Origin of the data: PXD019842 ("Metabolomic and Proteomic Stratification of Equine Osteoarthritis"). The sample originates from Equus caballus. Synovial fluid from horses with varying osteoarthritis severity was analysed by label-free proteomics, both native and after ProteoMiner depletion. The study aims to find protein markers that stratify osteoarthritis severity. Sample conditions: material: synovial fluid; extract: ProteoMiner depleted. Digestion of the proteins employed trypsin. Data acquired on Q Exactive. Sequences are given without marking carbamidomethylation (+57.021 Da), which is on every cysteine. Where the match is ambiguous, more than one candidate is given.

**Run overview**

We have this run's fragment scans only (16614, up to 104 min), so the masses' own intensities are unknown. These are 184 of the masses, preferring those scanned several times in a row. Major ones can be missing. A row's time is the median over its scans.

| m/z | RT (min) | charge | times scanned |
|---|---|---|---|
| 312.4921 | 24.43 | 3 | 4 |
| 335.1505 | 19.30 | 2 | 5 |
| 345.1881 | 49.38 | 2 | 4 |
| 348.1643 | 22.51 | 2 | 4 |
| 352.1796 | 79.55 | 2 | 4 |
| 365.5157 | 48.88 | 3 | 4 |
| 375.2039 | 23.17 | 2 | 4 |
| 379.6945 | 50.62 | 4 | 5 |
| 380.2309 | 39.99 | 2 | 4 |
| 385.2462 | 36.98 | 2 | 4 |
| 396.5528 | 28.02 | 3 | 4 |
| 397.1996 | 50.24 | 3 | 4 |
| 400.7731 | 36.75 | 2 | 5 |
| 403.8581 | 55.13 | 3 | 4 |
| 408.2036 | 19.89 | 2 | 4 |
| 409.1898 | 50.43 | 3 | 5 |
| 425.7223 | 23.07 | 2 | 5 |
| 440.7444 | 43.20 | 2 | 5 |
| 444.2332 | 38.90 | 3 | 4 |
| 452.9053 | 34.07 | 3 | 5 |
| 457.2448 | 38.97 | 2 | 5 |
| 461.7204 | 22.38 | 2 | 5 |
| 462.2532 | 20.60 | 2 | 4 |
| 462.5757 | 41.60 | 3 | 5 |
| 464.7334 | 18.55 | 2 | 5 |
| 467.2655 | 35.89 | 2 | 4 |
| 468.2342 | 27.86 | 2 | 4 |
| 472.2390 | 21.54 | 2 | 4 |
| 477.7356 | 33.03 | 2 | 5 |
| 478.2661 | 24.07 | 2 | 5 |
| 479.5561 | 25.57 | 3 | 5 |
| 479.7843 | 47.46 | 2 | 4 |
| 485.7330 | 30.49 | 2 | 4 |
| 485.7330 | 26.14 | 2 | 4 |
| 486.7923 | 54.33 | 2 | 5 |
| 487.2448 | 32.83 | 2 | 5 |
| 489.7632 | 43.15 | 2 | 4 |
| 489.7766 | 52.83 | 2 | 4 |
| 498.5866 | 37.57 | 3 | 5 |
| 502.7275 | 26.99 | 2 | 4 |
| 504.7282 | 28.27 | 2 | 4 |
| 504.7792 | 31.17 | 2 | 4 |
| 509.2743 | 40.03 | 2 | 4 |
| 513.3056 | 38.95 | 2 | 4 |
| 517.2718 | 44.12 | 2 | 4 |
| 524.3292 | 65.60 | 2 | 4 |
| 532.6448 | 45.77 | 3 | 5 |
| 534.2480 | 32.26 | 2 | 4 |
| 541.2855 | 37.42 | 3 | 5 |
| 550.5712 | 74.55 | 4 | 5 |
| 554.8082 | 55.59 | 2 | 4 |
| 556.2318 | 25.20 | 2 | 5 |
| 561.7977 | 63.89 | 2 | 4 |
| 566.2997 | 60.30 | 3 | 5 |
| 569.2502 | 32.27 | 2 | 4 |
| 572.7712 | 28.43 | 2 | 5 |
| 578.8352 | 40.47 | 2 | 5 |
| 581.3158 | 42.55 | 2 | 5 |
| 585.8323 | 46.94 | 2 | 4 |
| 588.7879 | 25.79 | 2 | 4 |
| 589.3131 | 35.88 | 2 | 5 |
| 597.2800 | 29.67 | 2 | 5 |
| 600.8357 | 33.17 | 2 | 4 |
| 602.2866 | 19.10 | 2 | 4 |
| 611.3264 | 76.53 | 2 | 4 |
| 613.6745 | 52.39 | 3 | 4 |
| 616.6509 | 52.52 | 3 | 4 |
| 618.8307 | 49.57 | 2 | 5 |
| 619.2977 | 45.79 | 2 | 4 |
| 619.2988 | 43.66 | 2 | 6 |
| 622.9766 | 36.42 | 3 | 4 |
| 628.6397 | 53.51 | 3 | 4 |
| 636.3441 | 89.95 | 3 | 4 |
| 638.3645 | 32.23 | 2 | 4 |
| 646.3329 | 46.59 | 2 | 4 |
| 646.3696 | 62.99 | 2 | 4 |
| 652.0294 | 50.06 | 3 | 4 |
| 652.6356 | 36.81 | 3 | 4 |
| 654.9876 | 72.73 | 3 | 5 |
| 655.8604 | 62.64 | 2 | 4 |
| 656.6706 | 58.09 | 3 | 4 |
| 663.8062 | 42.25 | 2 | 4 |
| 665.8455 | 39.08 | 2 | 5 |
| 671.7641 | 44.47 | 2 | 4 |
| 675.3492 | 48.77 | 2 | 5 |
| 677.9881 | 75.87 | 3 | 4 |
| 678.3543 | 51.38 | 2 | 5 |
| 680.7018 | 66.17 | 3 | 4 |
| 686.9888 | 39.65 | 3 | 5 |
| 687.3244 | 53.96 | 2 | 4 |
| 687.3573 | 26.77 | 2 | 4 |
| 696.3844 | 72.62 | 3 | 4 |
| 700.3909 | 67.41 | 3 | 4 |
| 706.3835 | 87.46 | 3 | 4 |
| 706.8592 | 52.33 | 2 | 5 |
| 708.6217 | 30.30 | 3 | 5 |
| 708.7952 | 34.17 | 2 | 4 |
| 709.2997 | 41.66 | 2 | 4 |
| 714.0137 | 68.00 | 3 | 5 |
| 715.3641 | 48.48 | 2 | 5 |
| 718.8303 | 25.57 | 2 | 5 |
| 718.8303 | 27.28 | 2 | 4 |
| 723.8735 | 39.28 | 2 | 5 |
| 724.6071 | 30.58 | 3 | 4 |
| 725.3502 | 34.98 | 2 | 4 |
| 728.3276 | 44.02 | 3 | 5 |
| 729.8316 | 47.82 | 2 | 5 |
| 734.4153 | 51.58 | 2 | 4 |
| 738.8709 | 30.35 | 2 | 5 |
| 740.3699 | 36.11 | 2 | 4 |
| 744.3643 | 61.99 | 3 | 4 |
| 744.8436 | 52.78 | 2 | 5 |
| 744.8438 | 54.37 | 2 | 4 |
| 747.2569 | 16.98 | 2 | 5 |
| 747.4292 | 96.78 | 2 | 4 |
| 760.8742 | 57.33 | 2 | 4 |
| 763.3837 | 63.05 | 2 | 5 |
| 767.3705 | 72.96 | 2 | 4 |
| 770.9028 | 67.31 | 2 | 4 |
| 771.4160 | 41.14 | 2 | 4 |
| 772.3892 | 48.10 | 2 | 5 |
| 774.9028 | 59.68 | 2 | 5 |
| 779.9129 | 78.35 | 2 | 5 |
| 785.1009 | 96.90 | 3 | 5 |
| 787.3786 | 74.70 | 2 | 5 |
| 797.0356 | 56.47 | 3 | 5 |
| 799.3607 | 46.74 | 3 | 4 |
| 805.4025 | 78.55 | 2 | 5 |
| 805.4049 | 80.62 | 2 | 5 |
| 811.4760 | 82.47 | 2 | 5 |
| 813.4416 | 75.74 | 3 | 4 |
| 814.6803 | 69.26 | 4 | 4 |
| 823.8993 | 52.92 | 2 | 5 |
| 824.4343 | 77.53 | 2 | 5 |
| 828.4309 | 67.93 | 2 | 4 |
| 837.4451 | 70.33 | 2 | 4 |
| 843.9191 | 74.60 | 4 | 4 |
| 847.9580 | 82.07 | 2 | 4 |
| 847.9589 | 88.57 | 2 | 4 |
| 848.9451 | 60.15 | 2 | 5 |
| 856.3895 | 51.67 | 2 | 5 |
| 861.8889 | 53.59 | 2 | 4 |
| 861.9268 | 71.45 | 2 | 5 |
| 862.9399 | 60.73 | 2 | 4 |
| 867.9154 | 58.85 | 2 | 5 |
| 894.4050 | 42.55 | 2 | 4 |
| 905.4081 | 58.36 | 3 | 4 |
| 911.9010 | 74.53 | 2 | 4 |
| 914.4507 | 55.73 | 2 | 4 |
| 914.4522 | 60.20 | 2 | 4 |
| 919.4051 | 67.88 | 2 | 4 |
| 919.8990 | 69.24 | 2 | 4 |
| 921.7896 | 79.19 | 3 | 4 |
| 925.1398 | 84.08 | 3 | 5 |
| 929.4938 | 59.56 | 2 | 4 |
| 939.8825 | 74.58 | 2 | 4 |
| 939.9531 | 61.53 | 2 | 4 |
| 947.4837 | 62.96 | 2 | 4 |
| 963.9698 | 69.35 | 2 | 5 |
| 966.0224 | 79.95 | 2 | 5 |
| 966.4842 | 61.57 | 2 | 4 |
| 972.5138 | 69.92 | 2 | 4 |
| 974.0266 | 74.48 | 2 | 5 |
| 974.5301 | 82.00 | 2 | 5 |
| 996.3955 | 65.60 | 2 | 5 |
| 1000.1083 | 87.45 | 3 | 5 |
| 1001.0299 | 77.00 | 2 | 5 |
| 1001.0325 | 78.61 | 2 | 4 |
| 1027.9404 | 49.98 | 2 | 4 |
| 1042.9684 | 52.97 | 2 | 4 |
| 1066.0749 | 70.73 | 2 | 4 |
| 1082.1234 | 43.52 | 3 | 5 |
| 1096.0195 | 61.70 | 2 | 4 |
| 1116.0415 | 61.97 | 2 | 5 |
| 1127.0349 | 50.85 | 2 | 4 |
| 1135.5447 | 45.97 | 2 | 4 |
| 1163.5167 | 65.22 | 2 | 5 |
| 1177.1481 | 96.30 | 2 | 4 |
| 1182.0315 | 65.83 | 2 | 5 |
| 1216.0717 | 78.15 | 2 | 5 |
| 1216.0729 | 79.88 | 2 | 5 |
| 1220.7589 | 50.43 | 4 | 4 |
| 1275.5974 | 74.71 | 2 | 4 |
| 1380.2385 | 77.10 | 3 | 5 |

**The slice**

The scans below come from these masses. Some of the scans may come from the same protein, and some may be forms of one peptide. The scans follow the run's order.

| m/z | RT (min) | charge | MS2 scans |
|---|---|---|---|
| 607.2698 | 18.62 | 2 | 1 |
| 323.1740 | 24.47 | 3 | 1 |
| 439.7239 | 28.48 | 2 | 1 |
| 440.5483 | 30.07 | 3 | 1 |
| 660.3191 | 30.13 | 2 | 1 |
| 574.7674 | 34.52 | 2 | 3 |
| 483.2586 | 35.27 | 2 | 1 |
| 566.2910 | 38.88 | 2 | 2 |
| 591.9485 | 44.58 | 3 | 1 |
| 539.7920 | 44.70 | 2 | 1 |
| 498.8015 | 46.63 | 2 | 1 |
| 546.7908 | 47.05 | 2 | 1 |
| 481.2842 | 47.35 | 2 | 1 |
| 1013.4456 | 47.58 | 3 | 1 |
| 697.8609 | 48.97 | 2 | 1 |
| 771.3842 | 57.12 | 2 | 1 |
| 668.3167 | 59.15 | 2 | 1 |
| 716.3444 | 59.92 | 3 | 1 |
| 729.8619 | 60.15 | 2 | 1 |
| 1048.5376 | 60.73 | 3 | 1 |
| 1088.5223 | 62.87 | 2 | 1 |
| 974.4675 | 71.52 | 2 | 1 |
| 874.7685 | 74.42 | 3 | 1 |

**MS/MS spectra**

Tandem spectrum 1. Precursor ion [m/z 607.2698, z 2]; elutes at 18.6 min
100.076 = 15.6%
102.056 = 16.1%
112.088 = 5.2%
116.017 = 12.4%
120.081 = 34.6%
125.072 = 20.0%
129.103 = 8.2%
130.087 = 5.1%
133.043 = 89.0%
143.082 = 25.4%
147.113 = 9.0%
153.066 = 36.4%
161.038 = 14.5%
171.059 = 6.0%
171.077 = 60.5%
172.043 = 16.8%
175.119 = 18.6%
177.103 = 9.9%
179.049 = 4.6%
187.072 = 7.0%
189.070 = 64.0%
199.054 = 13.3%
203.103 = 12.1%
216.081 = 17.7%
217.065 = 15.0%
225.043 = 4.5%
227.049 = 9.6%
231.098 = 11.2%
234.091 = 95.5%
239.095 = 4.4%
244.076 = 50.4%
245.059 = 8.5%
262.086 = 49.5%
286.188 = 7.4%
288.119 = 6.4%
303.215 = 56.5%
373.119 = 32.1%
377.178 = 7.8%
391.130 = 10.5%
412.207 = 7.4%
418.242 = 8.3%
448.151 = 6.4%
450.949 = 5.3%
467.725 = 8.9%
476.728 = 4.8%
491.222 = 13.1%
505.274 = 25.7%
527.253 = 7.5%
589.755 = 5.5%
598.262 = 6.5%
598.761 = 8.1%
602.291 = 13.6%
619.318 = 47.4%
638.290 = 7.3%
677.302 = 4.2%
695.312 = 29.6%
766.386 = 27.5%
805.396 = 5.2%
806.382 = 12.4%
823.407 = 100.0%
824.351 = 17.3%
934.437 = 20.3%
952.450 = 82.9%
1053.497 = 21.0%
Top candidate: CTEGFNSDRK
Estimated confidence: 99%
Protein: Vitronectin (VTN, F6V881)
What each peak is: 147.113: y1 +K, 303.215: y2 +R, 418.242: y3 +D, 505.274: y4 +S, 619.318: y5 +N, 766.386: y6 +F, 823.407: y7 +G, 412.207: y7²⁺, 952.450: y8 +E, 476.728: y8²⁺, 1053.497: y9 +T, 527.253: y9²⁺, 262.086: b2 +CT, 391.130: b3 +E, 448.151: b4 +G, 129.103: y1-H2O, 130.087: y1-NH3, 286.188: y2-NH3, 602.291: y5-NH3, 805.396: y7-H2O, 806.382: y7-NH3, 934.437: y8-H2O, 467.725: y8-H2O²⁺, 244.076: b2-H2O, 373.119: b3-H2O, 133.043: a1, 234.091: a2, 598.262: p-H2O²⁺, 598.761: p-NH3²⁺, 187.072: EG internal, 203.103: TE-CO internal, 231.098: TE internal, 288.119: TEG internal, 102.056: imm. E, 112.088: imm. R-NH3, 120.081: imm. F

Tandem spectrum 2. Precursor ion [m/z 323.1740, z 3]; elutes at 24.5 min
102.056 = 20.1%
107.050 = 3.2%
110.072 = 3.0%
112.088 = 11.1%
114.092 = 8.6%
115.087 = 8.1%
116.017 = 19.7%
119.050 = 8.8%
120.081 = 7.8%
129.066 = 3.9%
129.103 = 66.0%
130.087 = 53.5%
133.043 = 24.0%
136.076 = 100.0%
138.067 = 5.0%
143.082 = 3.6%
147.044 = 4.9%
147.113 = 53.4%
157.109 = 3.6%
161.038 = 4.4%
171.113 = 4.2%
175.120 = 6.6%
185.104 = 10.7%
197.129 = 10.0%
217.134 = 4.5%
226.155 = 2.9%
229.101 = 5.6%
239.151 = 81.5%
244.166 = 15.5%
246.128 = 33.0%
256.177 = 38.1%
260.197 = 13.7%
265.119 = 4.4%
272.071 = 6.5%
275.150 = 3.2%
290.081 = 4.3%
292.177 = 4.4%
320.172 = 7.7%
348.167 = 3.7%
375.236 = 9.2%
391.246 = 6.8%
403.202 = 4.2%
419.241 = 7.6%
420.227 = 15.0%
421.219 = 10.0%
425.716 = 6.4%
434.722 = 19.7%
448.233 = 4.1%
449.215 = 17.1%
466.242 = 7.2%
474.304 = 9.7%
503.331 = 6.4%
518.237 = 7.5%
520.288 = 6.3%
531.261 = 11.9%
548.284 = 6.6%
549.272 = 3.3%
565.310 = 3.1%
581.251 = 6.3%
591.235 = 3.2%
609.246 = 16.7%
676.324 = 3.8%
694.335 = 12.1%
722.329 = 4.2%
Top candidate: VRYECIK
Estimated confidence: 99%
Protein: Complement factor H (CFH, F6ZQ77)
What each peak is: 147.113: y1 +K, 260.197: y2 +I, 420.227: y3 +C, 549.272: y4 +E, 434.722: y6²⁺ +RY, 256.177: b2 +VR, 419.241: b3 +Y, 548.284: b4 +E, 129.103: y1-H2O, 130.087: y1-NH3, 403.202: y3-NH3, 425.716: y6-H2O²⁺, 239.151: b2-NH3, 531.261: b4-NH3, 391.246: a3, 520.288: a4, 272.071: EC-H2O internal, 290.081: EC internal, 292.177: RY-CO internal, 320.172: RY internal, 449.215: RYE internal, 609.246: RYEC internal, 102.056: imm. E, 112.088: imm. R-NH3, 133.043: imm. C(cam), 136.076: imm. Y

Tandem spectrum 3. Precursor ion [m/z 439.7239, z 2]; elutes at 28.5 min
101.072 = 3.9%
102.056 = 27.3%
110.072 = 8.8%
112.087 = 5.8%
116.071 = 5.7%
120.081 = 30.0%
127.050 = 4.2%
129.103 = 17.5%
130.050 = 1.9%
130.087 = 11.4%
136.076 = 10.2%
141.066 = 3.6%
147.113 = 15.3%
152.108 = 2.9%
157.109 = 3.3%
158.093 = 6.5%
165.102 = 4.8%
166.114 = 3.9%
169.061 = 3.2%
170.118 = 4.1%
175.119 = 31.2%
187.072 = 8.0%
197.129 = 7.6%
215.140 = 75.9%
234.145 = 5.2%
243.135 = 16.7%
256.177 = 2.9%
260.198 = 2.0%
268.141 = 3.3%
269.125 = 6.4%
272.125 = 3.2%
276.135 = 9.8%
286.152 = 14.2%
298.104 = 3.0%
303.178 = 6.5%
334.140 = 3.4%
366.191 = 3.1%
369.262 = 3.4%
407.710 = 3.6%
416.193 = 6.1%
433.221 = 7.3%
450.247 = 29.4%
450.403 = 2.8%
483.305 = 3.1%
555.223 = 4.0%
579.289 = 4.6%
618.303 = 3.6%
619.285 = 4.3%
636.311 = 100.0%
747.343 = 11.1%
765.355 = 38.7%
Top candidate: LEGEFQR
Estimated confidence: 99%
Protein: Extracellular matrix protein 1 (ECM1, F6QYS3)
What each peak is: 175.119: y1 +R, 303.178: y2 +Q, 450.247: y3 +F, 579.289: y4 +E, 636.311: y5 +G, 765.355: y6 +E, 243.135: b2 +LE, 157.109: y1-H2O, 158.093: y1-NH3, 286.152: y2-NH3, 433.221: y3-NH3, 618.303: y5-H2O, 619.285: y5-NH3, 747.343: y6-H2O, 215.140: a2, 169.061: EG-H2O internal, 187.072: EG internal, 276.135: FQ internal, 334.140: GEF internal, 101.072: imm. Q, 102.056: imm. E, 112.087: imm. R-NH3, 120.081: imm. F

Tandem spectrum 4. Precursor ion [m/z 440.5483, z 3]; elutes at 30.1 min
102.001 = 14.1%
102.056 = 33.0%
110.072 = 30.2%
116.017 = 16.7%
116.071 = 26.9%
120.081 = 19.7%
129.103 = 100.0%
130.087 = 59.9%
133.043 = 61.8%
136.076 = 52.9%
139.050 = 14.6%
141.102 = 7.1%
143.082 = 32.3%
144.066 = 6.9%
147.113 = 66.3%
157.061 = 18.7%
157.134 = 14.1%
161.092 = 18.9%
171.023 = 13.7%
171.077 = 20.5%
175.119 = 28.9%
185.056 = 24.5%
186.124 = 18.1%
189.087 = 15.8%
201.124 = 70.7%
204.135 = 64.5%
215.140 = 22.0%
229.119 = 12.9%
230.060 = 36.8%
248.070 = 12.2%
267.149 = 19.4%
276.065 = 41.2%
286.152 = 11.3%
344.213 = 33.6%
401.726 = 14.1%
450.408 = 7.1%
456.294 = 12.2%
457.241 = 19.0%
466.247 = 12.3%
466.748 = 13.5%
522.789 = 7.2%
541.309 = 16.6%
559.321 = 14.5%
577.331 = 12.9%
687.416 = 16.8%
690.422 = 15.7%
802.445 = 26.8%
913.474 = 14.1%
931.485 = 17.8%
Top candidate: CDLEDERVVGK
Estimated confidence: 99%
Protein: small monomeric GTPase (RAP1B, A0A5F5PF18)
What each peak is: 147.113: y1 +K, 204.135: y2 +G, 687.416: y6, 344.213: y6²⁺, 802.445: y7 +D, 401.726: y7²⁺, 931.485: y8 +E, 466.247: y8²⁺, 522.789: y9²⁺ +L, 276.065: b2 +CD, 129.103: y1-H2O, 130.087: y1-NH3, 186.124: y2-H2O, 913.474: y8-H2O, 457.241: y8-H2O²⁺, 133.043: a1, 248.070: a2, 102.056: imm. E, 466.748: y8²⁺ iso1

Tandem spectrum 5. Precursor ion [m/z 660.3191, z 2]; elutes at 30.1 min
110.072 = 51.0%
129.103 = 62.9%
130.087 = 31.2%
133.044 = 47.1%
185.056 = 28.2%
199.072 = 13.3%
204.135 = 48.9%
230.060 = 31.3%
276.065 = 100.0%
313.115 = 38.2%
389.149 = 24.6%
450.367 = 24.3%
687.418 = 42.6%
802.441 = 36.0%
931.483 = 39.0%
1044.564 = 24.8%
Same neutral mass as scan 4, in a different charge state and at about the same time. The peaks in common include that scan's b2, y2, y6, y7 and y8.
Top candidate: CDLEDERVVGK
Estimated confidence: 99%
Protein: small monomeric GTPase (RAP1B, A0A5F5PF18)
What each peak is: 204.135: y2 +GK, 687.418: y6, 802.441: y7 +D, 931.483: y8 +E, 1044.564: y9 +L, 276.065: b2 +CD, 389.149: b3 +L, 129.103: y1-H2O, 130.087: y1-NH3, 133.044: a1

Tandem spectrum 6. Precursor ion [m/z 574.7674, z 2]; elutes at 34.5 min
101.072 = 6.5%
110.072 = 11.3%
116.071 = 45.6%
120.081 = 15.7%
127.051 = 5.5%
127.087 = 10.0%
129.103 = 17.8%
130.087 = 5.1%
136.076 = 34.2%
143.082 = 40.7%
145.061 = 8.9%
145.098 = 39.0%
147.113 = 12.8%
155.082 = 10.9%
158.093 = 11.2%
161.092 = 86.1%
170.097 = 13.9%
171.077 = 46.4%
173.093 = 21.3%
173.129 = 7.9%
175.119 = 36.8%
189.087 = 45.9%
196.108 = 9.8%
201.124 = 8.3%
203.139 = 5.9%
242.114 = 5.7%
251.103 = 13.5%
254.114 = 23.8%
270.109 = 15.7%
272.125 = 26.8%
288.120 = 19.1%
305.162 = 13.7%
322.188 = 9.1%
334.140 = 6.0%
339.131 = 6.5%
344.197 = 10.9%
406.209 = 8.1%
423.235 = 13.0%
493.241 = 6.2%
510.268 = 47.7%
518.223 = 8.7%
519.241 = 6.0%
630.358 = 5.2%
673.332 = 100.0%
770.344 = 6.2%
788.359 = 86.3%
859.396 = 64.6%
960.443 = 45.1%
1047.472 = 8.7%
Top candidate: TSTADYSTFR
Estimated confidence: 99%
Protein: Fibrinogen gamma chain (FGG, F6W2Y1)
What each peak is: 175.119: y1 +R, 322.188: y2 +F, 423.235: y3 +T, 510.268: y4 +S, 673.332: y5 +Y, 788.359: y6 +D, 859.396: y7 +A, 960.443: y8 +T, 1047.472: y9 +S, 189.087: b2 +TS, 158.093: y1-NH3, 305.162: y2-NH3, 406.209: y3-NH3, 493.241: y4-NH3, 770.344: y6-H2O, 171.077: b2-H2O, 272.125: b3-H2O, 161.092: a2, 145.098: TA-CO internal, 155.082: TA-H2O internal, 173.093: TA internal, 251.103: YS internal, 270.109: TAD-H2O internal, 288.120: TAD internal, 120.081: imm. F, 136.076: imm. Y

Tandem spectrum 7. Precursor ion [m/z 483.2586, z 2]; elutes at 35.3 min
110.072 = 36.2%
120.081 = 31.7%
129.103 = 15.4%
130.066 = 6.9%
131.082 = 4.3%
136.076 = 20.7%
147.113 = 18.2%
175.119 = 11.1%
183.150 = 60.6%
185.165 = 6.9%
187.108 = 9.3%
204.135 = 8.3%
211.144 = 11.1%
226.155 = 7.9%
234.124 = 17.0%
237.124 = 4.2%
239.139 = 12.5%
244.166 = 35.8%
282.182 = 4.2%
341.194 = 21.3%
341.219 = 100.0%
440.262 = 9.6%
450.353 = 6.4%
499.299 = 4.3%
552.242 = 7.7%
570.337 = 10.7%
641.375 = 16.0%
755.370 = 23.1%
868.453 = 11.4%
Top candidate: PLAEDVHGK
Estimated confidence: 99%
Protein: Apolipoprotein A-IV (APOA4, A0A5F5PEE6)
What each peak is: 147.113: y1 +K, 204.135: y2 +G, 341.194: y3 +H, 440.262: y4 +V, 755.370: y7 +AED, 868.453: y8 +L, 211.144: b2 +PL, 282.182: b3 +A, 129.103: y1-H2O, 187.108: y2-NH3, 183.150: a2, 110.072: imm. H

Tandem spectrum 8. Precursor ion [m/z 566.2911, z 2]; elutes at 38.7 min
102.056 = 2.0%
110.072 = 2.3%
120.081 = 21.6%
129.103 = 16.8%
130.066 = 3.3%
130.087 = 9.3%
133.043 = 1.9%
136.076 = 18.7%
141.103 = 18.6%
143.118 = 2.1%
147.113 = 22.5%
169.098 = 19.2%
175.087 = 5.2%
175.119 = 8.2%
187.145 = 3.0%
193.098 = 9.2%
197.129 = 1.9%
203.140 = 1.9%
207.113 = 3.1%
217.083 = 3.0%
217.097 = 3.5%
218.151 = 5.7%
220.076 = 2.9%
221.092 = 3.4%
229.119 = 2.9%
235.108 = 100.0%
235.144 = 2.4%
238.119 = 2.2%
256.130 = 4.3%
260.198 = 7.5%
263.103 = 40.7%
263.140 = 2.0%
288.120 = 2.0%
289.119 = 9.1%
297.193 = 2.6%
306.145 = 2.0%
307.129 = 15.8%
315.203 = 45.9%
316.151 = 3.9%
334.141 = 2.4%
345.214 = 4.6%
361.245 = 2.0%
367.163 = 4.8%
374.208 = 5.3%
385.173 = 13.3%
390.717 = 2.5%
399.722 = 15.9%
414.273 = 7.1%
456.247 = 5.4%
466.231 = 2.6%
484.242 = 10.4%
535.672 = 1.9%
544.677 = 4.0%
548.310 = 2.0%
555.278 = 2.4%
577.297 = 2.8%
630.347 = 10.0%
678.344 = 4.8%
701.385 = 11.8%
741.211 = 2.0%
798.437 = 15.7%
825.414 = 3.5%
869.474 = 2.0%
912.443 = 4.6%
Top candidate: DFAPASEVPAK
Estimated confidence: 99%
Protein: Uncharacterized protein (A0A9L0TEW1)
What each peak is: 147.113: y1 +K, 218.151: y2 +A, 315.203: y3 +P, 414.273: y4 +V, 630.347: y6 +SE, 701.385: y7 +A, 798.437: y8 +P, 399.722: y8²⁺, 869.474: y9 +A, 263.103: b2 +DF, 334.141: b3 +A, 129.103: y1-H2O, 130.087: y1-NH3, 297.193: y3-H2O, 390.717: y8-H2O²⁺, 235.108: a2, 306.145: a3, 141.103: AP-CO internal, 169.098: AP internal, 197.129: VP internal, 217.083: SE internal, 229.119: EV internal, 238.119: PAS-H2O internal, 256.130: PAS internal, 288.120: ASE internal, 316.151: SEV internal, 385.173: PASE internal, 484.242: PASEV internal, 102.056: imm. E, 120.081: imm. F

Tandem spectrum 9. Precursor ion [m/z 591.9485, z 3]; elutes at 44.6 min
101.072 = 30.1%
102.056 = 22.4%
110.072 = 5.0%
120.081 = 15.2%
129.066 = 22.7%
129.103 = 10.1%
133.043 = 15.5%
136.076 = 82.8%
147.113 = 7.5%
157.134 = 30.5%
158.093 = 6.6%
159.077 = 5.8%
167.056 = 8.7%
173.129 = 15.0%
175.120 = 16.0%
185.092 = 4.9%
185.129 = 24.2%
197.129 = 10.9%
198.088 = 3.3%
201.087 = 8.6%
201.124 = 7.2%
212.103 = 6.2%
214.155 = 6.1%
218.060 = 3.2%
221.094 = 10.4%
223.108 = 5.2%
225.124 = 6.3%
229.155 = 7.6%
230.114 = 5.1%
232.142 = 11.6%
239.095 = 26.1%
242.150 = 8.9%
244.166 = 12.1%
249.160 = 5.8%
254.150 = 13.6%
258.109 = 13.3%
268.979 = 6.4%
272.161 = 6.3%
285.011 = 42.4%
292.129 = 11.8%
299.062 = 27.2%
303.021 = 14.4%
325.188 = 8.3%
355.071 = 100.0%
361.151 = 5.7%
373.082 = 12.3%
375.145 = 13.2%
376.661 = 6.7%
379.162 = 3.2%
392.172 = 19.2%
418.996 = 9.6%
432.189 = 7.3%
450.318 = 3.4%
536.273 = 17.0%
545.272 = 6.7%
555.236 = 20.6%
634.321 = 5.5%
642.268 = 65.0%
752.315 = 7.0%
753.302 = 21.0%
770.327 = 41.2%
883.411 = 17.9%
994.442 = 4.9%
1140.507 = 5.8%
Top candidate: LASAYGAEQLQSYCGR
Estimated confidence: 99%
Protein: Galectin-3-binding protein (LGALS3BP, A0A3Q2I8H8)
What each peak is: 175.120: y1 +R, 232.142: y2 +G, 392.172: y3 +C, 555.236: y4 +Y, 642.268: y5 +S, 770.327: y6 +Q, 883.411: y7 +L, 1140.507: y9 +EQ, 185.129: b2 +LA, 272.161: b3 +S, 634.321: b7, 158.093: y1-NH3, 375.145: y3-NH3, 752.315: y6-H2O, 753.302: y6-NH3, 376.661: y6-H2O²⁺, 994.442: y8-NH3, 254.150: b3-H2O, 325.188: b4-H2O, 545.272: b6-H2O, 157.134: a2, 244.166: a3, 129.066: GA internal, 159.077: AS internal, 201.087: AE internal, 212.103: ASA-H2O internal, 214.155: QL-CO internal, 218.060: CG internal, 221.094: YG internal, 230.114: ASA internal, 242.150: QL internal, 258.109: EQ internal, 292.129: AYG internal, 361.151: QSY-H2O internal, 379.162: QSY internal, 101.072: imm. Q, 102.056: imm. E, 133.043: imm. C(cam), 136.076: imm. Y

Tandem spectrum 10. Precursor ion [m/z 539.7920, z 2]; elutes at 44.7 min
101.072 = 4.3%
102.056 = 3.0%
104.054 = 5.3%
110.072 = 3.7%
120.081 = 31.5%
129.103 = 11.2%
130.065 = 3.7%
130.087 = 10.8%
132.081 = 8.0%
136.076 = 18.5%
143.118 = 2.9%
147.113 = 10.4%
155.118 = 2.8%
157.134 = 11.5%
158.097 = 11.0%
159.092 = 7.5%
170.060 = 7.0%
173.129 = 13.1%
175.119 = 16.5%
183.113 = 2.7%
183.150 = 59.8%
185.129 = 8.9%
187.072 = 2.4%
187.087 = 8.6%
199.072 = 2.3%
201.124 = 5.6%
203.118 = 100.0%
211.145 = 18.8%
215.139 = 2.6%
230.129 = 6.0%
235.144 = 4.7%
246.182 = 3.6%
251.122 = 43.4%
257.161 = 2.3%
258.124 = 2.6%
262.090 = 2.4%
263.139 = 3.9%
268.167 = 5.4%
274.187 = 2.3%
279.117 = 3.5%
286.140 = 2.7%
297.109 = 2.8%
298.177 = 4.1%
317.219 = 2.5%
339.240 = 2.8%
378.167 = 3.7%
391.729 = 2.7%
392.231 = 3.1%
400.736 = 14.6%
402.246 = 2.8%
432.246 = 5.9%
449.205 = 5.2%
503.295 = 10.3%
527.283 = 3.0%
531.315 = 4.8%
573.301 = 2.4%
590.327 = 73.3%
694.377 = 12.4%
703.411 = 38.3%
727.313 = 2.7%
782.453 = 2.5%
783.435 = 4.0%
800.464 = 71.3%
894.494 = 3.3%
Top candidate: FMPLSTQVR
Estimated confidence: 99%
Protein: Serpin family D member 1 (SERPIND1, F7BM31)
What each peak is: 175.119: y1 +R, 274.187: y2 +V, 402.246: y3 +Q, 503.295: y4 +T, 590.327: y5 +S, 703.411: y6 +L, 800.464: y7 +P, 400.736: y7²⁺, 279.117: b2 +FM, 257.161: y2-NH3, 573.301: y5-NH3, 782.453: y7-H2O, 783.435: y7-NH3, 391.729: y7-H2O²⁺, 251.122: a2, 173.129: LS-CO internal, 183.113: LS-H2O internal, 183.150: PL-CO internal, 201.124: LS internal, 211.145: PL internal, 298.177: PLS internal, 527.283: PLSTQ internal, 101.072: imm. Q, 104.054: imm. M, 120.081: imm. F

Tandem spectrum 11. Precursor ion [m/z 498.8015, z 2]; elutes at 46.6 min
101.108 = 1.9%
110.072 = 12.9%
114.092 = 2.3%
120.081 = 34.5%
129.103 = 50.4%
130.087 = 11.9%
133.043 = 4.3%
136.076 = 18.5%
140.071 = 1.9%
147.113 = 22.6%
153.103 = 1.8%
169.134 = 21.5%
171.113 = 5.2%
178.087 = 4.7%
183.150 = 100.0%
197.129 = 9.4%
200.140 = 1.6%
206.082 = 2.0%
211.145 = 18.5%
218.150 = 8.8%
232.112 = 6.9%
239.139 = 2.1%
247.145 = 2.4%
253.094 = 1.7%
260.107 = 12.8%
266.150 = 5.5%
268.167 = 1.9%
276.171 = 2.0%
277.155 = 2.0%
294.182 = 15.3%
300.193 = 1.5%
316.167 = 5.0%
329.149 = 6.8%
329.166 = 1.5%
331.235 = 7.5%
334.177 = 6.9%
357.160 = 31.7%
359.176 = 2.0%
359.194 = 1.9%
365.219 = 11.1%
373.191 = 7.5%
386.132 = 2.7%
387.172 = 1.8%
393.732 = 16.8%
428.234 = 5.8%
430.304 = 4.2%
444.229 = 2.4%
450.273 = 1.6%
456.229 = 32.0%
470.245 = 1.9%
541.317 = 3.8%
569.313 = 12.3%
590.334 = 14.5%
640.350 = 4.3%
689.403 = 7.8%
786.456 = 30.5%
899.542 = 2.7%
Top candidate: PLPVCVIAK
Estimated confidence: 99%
Protein: Complement component 4 binding protein alpha (C4BPA, A0A3Q2HVB6)
What each peak is: 147.113: y1 +K, 218.150: y2 +A, 331.235: y3 +I, 430.304: y4 +V, 590.334: y5 +C, 689.403: y6 +V, 786.456: y7 +P, 393.732: y7²⁺, 899.542: y8 +L, 450.273: y8²⁺, 211.145: b2 +PL, 129.103: y1-H2O, 130.087: y1-NH3, 200.140: y2-H2O, 183.150: a2, 169.134: PV-CO internal, 197.129: PV internal, 232.112: VC-CO internal, 260.107: VC internal, 357.160: PVC internal, 359.176: VCV internal, 373.191: CVI internal, 444.229: CVIA internal, 456.229: PVCV internal, 470.245: LPVC internal, 569.313: PVCVI internal, 640.350: PVCVIA internal, 101.108: imm. K, 133.043: imm. C(cam)

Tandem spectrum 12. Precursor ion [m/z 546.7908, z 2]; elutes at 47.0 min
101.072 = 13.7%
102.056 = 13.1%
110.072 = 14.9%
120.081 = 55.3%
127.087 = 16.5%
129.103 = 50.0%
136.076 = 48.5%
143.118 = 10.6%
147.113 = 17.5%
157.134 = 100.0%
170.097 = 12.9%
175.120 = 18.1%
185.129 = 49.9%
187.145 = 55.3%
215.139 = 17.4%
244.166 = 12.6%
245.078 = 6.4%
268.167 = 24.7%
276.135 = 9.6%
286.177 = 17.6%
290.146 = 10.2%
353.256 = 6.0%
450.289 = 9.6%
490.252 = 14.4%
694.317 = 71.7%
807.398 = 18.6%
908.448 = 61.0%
Top candidate: AITIFQERD
Estimated confidence: 99%
Protein: Glyceraldehyde-3-phosphate dehydrogenase (GAPDH, A0A9L0SCR2)
What each peak is: 290.146: y2 +RD, 694.317: y5 +FQE, 807.398: y6 +I, 908.448: y7 +T, 185.129: b2 +AI, 286.177: b3 +T, 268.167: b3-H2O, 157.134: a2, 187.145: IT-CO internal, 215.139: IT internal, 276.135: FQ internal, 101.072: imm. Q, 102.056: imm. E, 120.081: imm. F

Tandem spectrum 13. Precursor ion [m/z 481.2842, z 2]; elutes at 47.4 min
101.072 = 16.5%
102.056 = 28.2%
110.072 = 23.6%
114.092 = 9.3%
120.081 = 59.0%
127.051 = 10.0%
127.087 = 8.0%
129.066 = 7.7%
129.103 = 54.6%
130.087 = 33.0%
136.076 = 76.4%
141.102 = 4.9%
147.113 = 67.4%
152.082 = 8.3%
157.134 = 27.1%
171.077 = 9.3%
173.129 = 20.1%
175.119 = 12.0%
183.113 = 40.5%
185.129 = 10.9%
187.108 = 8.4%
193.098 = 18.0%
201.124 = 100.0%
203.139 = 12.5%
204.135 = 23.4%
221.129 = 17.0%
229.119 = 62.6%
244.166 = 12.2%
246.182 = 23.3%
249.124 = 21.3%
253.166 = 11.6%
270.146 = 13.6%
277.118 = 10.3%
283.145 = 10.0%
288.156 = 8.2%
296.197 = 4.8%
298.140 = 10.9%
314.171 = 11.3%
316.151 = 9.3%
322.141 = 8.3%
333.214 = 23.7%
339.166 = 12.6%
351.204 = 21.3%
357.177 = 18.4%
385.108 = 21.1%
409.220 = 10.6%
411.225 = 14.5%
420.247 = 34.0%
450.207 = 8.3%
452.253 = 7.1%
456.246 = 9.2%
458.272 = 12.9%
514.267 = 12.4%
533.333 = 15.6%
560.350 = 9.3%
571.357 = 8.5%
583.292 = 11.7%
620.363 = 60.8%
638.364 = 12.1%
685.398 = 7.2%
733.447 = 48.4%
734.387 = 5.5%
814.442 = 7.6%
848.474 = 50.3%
Top candidate: IDISLSSVK
Estimated confidence: 99%
Protein: Galectin-3-binding protein (LGALS3BP, A0A3Q2I8H8)
What each peak is: 147.113: y1 +K, 246.182: y2 +V, 333.214: y3 +S, 420.247: y4 +S, 533.333: y5 +L, 620.363: y6 +S, 733.447: y7 +I, 848.474: y8 +D, 229.119: b2 +ID, 129.103: y1-H2O, 130.087: y1-NH3, 411.225: b4-H2O, 201.124: a2, 270.146: SLS-H2O internal, 288.156: SLS internal, 298.140: DIS-H2O internal, 316.151: DIS internal

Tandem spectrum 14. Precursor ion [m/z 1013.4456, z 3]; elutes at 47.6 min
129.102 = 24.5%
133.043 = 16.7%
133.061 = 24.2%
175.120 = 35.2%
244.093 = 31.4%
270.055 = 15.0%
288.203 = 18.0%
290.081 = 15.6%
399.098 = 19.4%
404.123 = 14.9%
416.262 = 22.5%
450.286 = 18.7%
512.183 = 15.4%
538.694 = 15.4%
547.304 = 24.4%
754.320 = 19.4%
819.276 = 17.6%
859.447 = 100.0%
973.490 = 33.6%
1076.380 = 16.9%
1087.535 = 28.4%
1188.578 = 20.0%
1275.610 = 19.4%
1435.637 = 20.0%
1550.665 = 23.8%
Top candidate: none found

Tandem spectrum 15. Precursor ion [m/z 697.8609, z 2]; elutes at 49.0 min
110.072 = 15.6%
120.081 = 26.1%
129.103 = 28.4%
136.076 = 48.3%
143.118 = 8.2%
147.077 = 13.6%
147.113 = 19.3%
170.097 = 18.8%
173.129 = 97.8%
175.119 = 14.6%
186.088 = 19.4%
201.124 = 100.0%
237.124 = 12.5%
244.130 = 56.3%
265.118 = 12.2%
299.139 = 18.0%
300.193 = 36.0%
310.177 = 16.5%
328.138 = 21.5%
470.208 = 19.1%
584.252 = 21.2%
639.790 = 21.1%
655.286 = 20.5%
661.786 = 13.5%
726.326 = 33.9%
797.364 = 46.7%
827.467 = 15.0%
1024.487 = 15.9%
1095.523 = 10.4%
Top candidate: SLVANLAAANCYK
Estimated confidence: 99%
Protein: Adenosine kinase (A0A9R1SKR4)
What each peak is: 147.113: y1 +K, 310.177: y2 +Y, 470.208: y3 +C, 584.252: y4 +N, 655.286: y5 +A, 726.326: y6 +A, 797.364: y7 +A, 1024.487: y9 +NL, 1095.523: y10 +A, 201.124: b2 +SL, 300.193: b3 +V, 129.103: y1-H2O, 173.129: a2, 186.088: AN internal, 136.076: imm. Y

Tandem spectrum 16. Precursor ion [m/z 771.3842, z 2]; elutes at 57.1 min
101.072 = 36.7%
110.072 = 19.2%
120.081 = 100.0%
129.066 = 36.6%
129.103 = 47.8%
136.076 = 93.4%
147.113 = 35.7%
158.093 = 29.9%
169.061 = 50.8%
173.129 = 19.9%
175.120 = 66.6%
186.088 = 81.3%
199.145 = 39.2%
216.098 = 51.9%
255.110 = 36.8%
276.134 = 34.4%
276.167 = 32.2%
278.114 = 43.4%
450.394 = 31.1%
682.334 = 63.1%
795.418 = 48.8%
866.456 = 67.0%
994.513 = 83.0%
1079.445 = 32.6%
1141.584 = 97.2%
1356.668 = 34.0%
Top candidate: GQSQFQALCFVTR
Estimated confidence: 99%
Protein: Out at first protein homolog (OAF, F6TA04)
What each peak is: 175.120: y1 +R, 276.167: y2 +T, 682.334: y5 +CFV, 795.418: y6 +L, 866.456: y7 +A, 994.513: y8 +Q, 1141.584: y9 +F, 1356.668: y11 +SQ, 186.088: b2 +GQ, 169.061: b2-NH3, 255.110: b3-H2O, 158.093: a2, 216.098: QS internal, 276.134: QF internal, 101.072: imm. Q, 120.081: imm. F

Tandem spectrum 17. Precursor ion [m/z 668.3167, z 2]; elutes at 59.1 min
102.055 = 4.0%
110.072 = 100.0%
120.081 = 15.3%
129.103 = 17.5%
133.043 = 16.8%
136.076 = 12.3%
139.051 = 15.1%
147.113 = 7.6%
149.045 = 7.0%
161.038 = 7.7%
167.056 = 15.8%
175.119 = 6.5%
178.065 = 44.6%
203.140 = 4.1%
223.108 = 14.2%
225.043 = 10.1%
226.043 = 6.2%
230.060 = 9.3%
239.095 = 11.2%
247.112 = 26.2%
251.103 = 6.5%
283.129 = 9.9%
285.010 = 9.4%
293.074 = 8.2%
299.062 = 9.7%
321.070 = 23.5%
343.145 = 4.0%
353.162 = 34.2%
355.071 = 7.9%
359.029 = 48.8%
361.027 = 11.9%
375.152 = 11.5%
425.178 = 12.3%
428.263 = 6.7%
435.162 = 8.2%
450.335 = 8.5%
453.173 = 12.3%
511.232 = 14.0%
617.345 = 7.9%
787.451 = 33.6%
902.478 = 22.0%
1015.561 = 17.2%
Top candidate: CCLDGLTRLPM
Estimated confidence: 99%
Protein: C4a anaphylatoxin (LOC100059239, A0A9L0R7H5)
What each peak is: 247.112: y2 +PM, 617.345: y5 +TRL, 787.451: y7 +GL, 902.478: y8 +D, 1015.561: y9 +L, 321.070: b2 +CC, 133.043: a1, 293.074: a2, 428.263: GLTR internal

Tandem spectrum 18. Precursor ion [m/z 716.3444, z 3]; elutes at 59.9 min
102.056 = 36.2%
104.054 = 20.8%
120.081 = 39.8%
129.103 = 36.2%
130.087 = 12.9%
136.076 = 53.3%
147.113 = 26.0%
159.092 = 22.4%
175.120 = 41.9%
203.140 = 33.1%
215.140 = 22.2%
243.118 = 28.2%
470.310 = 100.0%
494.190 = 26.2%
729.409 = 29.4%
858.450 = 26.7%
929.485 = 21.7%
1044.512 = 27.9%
Top candidate: EPDSTVTMELDAECVPVVR
Estimated confidence: 90%
Protein: Galectin-3-binding protein (LGALS3BP, A0A3Q2I8H8)
What each peak is: 175.120: y1 +R, 470.310: y4 +PVV, 729.409: y6 +CV, 858.450: y7 +E, 929.485: y8 +A, 1044.512: y9 +D, 102.056: a1, 104.054: imm. M

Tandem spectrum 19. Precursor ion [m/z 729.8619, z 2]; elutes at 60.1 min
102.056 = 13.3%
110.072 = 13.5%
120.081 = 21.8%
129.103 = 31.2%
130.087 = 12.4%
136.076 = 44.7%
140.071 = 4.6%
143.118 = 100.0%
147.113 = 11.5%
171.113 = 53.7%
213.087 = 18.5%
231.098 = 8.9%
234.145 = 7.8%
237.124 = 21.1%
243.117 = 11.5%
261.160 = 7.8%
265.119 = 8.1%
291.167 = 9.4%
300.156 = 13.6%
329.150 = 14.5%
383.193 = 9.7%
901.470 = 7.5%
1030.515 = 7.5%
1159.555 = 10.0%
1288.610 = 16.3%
Top candidate: GIEEELQFSLGSK, carrying a sodium ion in place of a proton (+21.982 Da) at an undetermined site
Estimated confidence: 90%
Protein: C4a anaphylatoxin (LOC100059239, A0A9L0R7H5)
What each peak is: 147.113: y1 +K, 234.145: y2 +S, 291.167: y3 +G, 1030.515: y9, 1159.555: y10 +E, 1288.610: y11 +E, 171.113: b2 +GI, 300.156: b3 +E, 129.103: y1-H2O, 130.087: y1-NH3, 143.118: a2, 237.124: E[Cation:Na]L-CO internal, 265.119: E[Cation:Na]L internal, 102.056: imm. E, 120.081: imm. F

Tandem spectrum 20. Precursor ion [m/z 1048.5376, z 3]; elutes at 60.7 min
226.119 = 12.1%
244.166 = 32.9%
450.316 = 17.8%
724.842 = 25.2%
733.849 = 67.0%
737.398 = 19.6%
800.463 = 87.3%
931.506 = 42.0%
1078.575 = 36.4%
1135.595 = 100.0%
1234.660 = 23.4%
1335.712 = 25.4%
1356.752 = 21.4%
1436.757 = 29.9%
Top candidate: HQGTITVNEEGTQAAAVTTVGFMPLSTQVR
Estimated confidence: 90%
Protein: Serpin family D member 1 (SERPIND1, F7BM31)
What each peak is: 800.463: y7, 931.506: y8 +M, 1078.575: y9 +F, 1135.595: y10 +G, 1234.660: y11 +V, 1335.712: y12 +T, 1436.757: y13 +T, 737.398: b7, 733.849: b14²⁺, 724.842: b14-H2O²⁺

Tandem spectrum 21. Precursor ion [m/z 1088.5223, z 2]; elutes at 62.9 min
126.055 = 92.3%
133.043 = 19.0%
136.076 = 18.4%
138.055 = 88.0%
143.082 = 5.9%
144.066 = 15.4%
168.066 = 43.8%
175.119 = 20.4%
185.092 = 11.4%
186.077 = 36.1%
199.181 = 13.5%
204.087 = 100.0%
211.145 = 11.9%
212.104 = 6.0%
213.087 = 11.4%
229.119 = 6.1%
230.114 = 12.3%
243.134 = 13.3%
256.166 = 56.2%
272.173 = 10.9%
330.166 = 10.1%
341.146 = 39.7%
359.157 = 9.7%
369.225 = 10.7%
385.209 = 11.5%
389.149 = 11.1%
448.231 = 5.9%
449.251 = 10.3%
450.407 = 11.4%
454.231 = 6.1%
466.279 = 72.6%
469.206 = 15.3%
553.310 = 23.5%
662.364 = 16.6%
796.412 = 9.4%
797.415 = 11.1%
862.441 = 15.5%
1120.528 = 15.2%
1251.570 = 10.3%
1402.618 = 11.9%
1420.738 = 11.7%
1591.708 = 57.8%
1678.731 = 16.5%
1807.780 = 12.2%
Top candidate: AAIIESPGGEMEEAELTSWR
Estimated confidence: 99%
Protein: C4a anaphylatoxin (LOC100059239, A0A9L0R7H5)
What each peak is: 175.119: y1 +R, 448.231: y3 +SW, 662.364: y5 +LT, 862.441: y7 +AE, 1120.528: y9 +EE, 1251.570: y10 +M, 1591.708: y14, 1678.731: y15 +S, 1807.780: y16 +E, 143.082: b2 +AA, 256.166: b3 +I, 212.104: PGG internal, 330.166: IES internal, 341.146: PGGE internal

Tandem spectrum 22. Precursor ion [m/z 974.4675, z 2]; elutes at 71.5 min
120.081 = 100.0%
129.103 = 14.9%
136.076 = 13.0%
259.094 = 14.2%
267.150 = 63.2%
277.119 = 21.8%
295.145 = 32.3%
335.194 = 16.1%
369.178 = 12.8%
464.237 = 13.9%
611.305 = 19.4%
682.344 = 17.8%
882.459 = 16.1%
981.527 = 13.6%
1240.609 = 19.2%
Top candidate: FFEEGVEEVSLAFESTK
Estimated confidence: 90%
Protein: Apolipoprotein B (APOB, A0A3Q2HRX3)
What each peak is: 335.194: y3 +STK, 464.237: y4 +E, 611.305: y5 +F, 682.344: y6 +A, 882.459: y8 +SL, 981.527: y9 +V, 295.145: b2 +FF, 129.103: y1-H2O, 267.150: a2, 259.094: EE internal, 277.119: FE internal, 120.081: imm. F

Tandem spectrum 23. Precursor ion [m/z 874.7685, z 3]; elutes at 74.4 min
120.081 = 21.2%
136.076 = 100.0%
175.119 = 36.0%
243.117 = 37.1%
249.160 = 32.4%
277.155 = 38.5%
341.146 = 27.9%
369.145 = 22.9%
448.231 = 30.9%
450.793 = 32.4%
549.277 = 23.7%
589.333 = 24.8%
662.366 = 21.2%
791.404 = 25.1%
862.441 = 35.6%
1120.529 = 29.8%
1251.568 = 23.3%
Against scan 21, this peptide measures about 446.25 Da heavier. Recurring here: that scan's y1, y3, y5, y7, y9 and y10. Moved by the same mass: scan 21's b2 to 589.333 (b6 here).
Top candidate: LYVAAAIIESPGGEMEEAELTSWR
Estimated confidence: 90%
Protein: C4a anaphylatoxin (LOC100059239, A0A9L0R7H5)
What each peak is: 175.119: y1 +R, 448.231: y3 +SW, 549.277: y4 +T, 662.366: y5 +L, 791.404: y6 +E, 862.441: y7 +A, 1120.529: y9 +EE, 1251.568: y10 +M, 277.155: b2 +LY, 589.333: b6, 249.160: a2, 341.146: PGGE internal, 136.076: imm. Y

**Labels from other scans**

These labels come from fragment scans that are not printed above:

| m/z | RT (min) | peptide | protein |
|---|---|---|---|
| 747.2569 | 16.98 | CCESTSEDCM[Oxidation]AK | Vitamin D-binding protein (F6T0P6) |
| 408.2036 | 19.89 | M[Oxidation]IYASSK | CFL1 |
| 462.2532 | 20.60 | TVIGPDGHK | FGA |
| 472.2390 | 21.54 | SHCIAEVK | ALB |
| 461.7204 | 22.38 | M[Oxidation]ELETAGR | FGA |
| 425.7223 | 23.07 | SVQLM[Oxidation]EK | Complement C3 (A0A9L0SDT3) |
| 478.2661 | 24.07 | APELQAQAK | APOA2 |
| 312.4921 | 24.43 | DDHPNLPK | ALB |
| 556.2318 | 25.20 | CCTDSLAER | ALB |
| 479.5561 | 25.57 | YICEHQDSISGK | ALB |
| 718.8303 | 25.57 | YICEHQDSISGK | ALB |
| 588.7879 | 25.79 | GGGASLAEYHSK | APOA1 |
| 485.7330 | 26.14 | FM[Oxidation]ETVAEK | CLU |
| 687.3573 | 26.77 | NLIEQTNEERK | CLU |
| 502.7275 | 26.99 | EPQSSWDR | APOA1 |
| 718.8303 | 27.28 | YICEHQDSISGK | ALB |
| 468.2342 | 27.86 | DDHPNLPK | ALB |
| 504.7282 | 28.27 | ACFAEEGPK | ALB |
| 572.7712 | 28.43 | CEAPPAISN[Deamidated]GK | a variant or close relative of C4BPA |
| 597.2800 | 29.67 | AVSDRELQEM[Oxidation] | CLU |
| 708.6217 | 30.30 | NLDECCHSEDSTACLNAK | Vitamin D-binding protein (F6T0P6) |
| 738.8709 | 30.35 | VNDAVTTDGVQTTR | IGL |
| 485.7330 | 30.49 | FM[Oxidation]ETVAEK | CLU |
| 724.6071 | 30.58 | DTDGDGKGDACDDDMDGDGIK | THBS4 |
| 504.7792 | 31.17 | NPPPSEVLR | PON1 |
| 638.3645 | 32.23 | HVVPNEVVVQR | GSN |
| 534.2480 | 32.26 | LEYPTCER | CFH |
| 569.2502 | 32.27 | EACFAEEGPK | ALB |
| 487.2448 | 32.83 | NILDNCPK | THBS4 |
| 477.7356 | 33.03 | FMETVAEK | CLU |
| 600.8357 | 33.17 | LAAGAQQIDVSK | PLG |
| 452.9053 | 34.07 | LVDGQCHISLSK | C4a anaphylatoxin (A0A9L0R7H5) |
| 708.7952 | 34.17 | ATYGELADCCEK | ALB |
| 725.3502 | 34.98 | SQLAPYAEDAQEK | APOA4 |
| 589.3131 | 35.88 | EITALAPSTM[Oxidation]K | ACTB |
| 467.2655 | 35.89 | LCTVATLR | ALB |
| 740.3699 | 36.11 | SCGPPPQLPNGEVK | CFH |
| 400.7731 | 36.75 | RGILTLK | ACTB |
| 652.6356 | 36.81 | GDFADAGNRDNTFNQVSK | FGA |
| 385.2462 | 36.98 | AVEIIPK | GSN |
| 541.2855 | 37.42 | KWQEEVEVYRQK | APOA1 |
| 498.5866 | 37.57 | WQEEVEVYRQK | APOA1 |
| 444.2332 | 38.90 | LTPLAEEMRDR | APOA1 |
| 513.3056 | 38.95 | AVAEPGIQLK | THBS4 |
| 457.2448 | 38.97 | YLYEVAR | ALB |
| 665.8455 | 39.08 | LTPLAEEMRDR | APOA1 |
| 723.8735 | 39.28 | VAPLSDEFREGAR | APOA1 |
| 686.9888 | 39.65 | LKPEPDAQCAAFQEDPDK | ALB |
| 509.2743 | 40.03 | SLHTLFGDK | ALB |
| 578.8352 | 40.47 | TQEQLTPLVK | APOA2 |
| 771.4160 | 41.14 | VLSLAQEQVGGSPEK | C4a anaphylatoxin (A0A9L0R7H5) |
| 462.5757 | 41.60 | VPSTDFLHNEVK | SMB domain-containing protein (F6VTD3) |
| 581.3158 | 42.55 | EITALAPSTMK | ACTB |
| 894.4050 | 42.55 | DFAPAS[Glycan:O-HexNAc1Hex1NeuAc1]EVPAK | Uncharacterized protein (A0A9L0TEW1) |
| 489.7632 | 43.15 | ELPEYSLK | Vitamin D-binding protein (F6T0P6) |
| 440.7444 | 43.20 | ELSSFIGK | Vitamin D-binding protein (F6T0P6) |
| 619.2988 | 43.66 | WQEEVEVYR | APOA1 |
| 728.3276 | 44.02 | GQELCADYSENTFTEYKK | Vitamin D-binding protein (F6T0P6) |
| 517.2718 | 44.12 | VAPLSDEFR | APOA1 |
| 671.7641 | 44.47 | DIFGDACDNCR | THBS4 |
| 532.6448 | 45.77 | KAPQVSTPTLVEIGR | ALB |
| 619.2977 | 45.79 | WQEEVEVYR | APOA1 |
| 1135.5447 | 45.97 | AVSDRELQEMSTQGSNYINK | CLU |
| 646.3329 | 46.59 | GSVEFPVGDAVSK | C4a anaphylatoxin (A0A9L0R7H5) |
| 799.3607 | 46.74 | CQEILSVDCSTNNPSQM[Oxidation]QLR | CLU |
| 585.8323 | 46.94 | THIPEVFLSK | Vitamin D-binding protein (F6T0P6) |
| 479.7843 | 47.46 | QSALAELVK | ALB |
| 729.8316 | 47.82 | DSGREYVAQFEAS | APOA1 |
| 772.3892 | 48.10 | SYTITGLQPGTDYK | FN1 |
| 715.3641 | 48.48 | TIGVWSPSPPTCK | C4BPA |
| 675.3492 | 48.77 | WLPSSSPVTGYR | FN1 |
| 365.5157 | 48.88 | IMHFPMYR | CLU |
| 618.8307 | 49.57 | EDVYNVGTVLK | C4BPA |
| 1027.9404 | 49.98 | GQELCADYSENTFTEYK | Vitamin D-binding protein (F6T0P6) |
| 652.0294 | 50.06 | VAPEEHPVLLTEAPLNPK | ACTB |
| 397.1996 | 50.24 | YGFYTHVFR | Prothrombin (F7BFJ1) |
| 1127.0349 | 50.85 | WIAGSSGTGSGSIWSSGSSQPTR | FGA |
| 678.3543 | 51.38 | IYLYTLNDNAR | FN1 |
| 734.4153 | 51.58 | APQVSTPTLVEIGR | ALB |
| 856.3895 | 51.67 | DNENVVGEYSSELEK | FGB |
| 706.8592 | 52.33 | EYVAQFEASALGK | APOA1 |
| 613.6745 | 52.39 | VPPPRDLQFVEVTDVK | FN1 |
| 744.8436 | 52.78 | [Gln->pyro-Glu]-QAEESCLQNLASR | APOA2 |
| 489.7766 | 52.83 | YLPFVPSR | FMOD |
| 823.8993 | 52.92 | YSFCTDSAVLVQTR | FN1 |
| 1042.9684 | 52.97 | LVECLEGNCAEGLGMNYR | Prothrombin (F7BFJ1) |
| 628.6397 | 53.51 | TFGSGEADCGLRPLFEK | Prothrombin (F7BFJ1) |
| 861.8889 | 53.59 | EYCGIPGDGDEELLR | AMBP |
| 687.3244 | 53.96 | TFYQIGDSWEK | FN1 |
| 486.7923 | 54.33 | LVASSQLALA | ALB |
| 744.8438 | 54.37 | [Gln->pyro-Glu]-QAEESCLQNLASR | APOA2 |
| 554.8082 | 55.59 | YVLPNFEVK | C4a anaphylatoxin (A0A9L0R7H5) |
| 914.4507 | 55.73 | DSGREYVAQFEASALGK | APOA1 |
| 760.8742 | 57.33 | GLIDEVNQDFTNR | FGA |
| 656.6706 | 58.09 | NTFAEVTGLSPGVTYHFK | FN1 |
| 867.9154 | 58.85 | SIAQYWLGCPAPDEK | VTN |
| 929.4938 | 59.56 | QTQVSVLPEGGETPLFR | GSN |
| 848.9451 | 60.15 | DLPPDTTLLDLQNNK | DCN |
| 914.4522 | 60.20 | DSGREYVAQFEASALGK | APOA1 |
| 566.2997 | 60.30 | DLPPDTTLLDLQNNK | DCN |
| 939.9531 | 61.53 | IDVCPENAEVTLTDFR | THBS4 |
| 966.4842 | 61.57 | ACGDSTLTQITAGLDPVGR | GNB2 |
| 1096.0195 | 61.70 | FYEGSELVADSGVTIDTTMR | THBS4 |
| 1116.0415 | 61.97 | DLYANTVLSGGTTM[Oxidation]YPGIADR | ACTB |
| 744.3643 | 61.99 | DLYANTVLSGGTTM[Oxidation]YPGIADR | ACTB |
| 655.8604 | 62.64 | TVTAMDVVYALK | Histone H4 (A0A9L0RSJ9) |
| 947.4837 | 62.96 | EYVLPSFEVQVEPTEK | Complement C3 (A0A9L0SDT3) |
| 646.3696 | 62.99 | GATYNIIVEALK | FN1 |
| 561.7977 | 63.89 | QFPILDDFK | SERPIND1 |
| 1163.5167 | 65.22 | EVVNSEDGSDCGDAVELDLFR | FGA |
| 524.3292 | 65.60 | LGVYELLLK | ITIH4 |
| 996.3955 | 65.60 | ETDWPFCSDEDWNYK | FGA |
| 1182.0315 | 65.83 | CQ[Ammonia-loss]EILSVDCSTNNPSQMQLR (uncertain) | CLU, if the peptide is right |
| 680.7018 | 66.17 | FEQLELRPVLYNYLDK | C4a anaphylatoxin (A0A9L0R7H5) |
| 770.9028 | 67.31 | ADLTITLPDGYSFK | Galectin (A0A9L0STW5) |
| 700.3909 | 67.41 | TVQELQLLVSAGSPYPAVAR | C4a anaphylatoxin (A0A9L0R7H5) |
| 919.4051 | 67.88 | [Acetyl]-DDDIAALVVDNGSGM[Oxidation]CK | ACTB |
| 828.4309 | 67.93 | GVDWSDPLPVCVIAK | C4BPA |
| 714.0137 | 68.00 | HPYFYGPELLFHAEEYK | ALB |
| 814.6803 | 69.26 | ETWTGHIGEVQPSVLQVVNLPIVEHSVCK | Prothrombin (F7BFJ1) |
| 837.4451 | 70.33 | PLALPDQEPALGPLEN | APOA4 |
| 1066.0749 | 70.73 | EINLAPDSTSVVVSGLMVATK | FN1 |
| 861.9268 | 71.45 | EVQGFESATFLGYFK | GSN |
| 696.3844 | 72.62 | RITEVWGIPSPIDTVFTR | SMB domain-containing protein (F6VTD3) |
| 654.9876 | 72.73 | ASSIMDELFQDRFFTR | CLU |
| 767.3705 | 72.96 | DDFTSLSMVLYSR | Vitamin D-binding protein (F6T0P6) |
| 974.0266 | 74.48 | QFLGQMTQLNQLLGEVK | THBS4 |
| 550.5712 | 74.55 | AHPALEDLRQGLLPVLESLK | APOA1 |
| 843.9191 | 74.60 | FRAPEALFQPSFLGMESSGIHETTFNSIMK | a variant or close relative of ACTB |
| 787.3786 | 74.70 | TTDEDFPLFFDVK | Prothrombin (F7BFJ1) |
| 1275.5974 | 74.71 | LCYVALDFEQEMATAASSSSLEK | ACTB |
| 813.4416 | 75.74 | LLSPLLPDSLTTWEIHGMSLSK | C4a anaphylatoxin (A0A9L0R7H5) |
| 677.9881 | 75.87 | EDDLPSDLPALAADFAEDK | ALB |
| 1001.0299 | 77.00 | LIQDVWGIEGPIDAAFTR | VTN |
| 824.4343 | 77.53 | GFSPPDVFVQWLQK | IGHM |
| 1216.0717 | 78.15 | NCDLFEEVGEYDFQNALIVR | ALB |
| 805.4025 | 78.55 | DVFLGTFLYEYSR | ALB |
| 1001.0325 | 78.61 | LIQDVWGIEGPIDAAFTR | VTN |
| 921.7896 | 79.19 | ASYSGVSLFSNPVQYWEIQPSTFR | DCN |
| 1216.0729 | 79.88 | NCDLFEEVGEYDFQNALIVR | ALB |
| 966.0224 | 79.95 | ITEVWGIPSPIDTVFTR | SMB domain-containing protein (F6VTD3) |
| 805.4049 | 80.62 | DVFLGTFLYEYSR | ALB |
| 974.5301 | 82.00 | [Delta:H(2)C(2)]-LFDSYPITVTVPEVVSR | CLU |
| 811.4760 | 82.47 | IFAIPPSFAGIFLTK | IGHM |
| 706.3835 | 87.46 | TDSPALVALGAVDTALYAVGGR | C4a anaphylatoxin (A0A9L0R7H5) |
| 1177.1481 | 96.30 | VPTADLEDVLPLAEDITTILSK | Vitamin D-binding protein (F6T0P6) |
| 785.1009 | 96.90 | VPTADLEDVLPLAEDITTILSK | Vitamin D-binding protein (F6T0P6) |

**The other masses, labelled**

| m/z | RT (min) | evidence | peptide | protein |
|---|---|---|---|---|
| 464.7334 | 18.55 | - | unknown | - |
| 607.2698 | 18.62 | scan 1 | CTEGFNSDRK | VTN |
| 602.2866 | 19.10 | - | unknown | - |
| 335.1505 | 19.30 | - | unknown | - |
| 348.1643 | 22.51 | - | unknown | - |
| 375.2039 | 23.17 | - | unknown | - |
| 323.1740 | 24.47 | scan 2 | VRYECIK | CFH |
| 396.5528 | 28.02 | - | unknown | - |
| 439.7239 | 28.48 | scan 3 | LEGEFQR | ECM1 |
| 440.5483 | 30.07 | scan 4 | CDLEDERVVGK | RAP1B |
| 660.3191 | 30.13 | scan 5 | CDLEDERVVGK | RAP1B |
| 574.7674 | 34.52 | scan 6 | TSTADYSTFR | FGG |
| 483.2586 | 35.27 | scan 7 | PLAEDVHGK | APOA4 |
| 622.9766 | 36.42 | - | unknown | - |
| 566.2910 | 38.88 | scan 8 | DFAPASEVPAK | Uncharacterized protein (A0A9L0TEW1) |
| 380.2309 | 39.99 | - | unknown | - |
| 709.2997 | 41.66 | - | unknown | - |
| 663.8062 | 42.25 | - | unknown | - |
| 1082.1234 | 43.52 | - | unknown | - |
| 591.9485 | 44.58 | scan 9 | LASAYGAEQLQSYCGR | LGALS3BP |
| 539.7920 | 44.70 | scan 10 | FMPLSTQVR | SERPIND1 |
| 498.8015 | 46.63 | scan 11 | PLPVCVIAK | C4BPA |
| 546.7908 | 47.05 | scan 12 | AITIFQERD | GAPDH |
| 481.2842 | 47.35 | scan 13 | IDISLSSVK | LGALS3BP |
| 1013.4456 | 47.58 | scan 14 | unknown | - |
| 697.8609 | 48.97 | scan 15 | SLVANLAAANCYK | Adenosine kinase (A0A9R1SKR4) |
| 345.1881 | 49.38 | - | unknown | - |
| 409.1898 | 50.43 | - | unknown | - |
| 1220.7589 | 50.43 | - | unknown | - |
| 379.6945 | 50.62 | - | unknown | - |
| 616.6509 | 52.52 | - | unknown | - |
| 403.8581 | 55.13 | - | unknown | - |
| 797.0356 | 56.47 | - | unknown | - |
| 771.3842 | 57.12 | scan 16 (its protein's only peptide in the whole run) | GQSQFQALCFVTR | OAF (rests on one peptide) |
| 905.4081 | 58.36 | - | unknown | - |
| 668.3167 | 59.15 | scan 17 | CCLDGLTRLPM | C4a anaphylatoxin (A0A9L0R7H5) |
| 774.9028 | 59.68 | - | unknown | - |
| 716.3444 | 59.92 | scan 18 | EPDSTVTMELDAECVPVVR | LGALS3BP |
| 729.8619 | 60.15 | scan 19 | GIEEELQFSLGSK with a sodium ion in place of a proton (+21.982 Da); the site is not settled | C4a anaphylatoxin (A0A9L0R7H5) |
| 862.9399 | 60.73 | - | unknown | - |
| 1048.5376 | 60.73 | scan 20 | HQGTITVNEEGTQAAAVTTVGFMPLSTQVR | SERPIND1 |
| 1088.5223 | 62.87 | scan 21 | AAIIESPGGEMEEAELTSWR | C4a anaphylatoxin (A0A9L0R7H5) |
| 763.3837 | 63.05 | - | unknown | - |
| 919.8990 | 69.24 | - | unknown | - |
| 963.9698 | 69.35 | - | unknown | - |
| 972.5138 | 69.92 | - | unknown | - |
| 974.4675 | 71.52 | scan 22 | FFEEGVEEVSLAFESTK | APOB |
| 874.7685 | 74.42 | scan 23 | LYVAAAIIESPGGEMEEAELTSWR | C4a anaphylatoxin (A0A9L0R7H5) |
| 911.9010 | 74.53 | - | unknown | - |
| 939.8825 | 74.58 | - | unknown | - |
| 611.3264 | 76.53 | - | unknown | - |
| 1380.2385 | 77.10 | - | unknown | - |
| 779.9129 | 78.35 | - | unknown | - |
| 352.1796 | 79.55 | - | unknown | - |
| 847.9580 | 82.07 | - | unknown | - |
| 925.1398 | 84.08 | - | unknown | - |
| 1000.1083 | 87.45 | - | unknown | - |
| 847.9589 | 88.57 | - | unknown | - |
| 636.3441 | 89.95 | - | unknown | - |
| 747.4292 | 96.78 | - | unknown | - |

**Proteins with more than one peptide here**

- Scans 9, 13 and 18: 3 peptides of Galectin-3-binding protein (LGALS3BP, A0A3Q2I8H8). These scans cover residues 188-206, 217-225 and 230-245 of its 567 residues.
- Scans 10 and 20: 2 peptides of Serpin family D member 1 (SERPIND1, F7BM31). These scans cover residues 436-465 of its 496 residues.
- Scans 17, 19, 21 and 23: 4 peptides of C4a anaphylatoxin (LOC100059239, A0A9L0R7H5). These scans cover residues 338-361, 702-712 and 1353-1365 of its 1744 residues.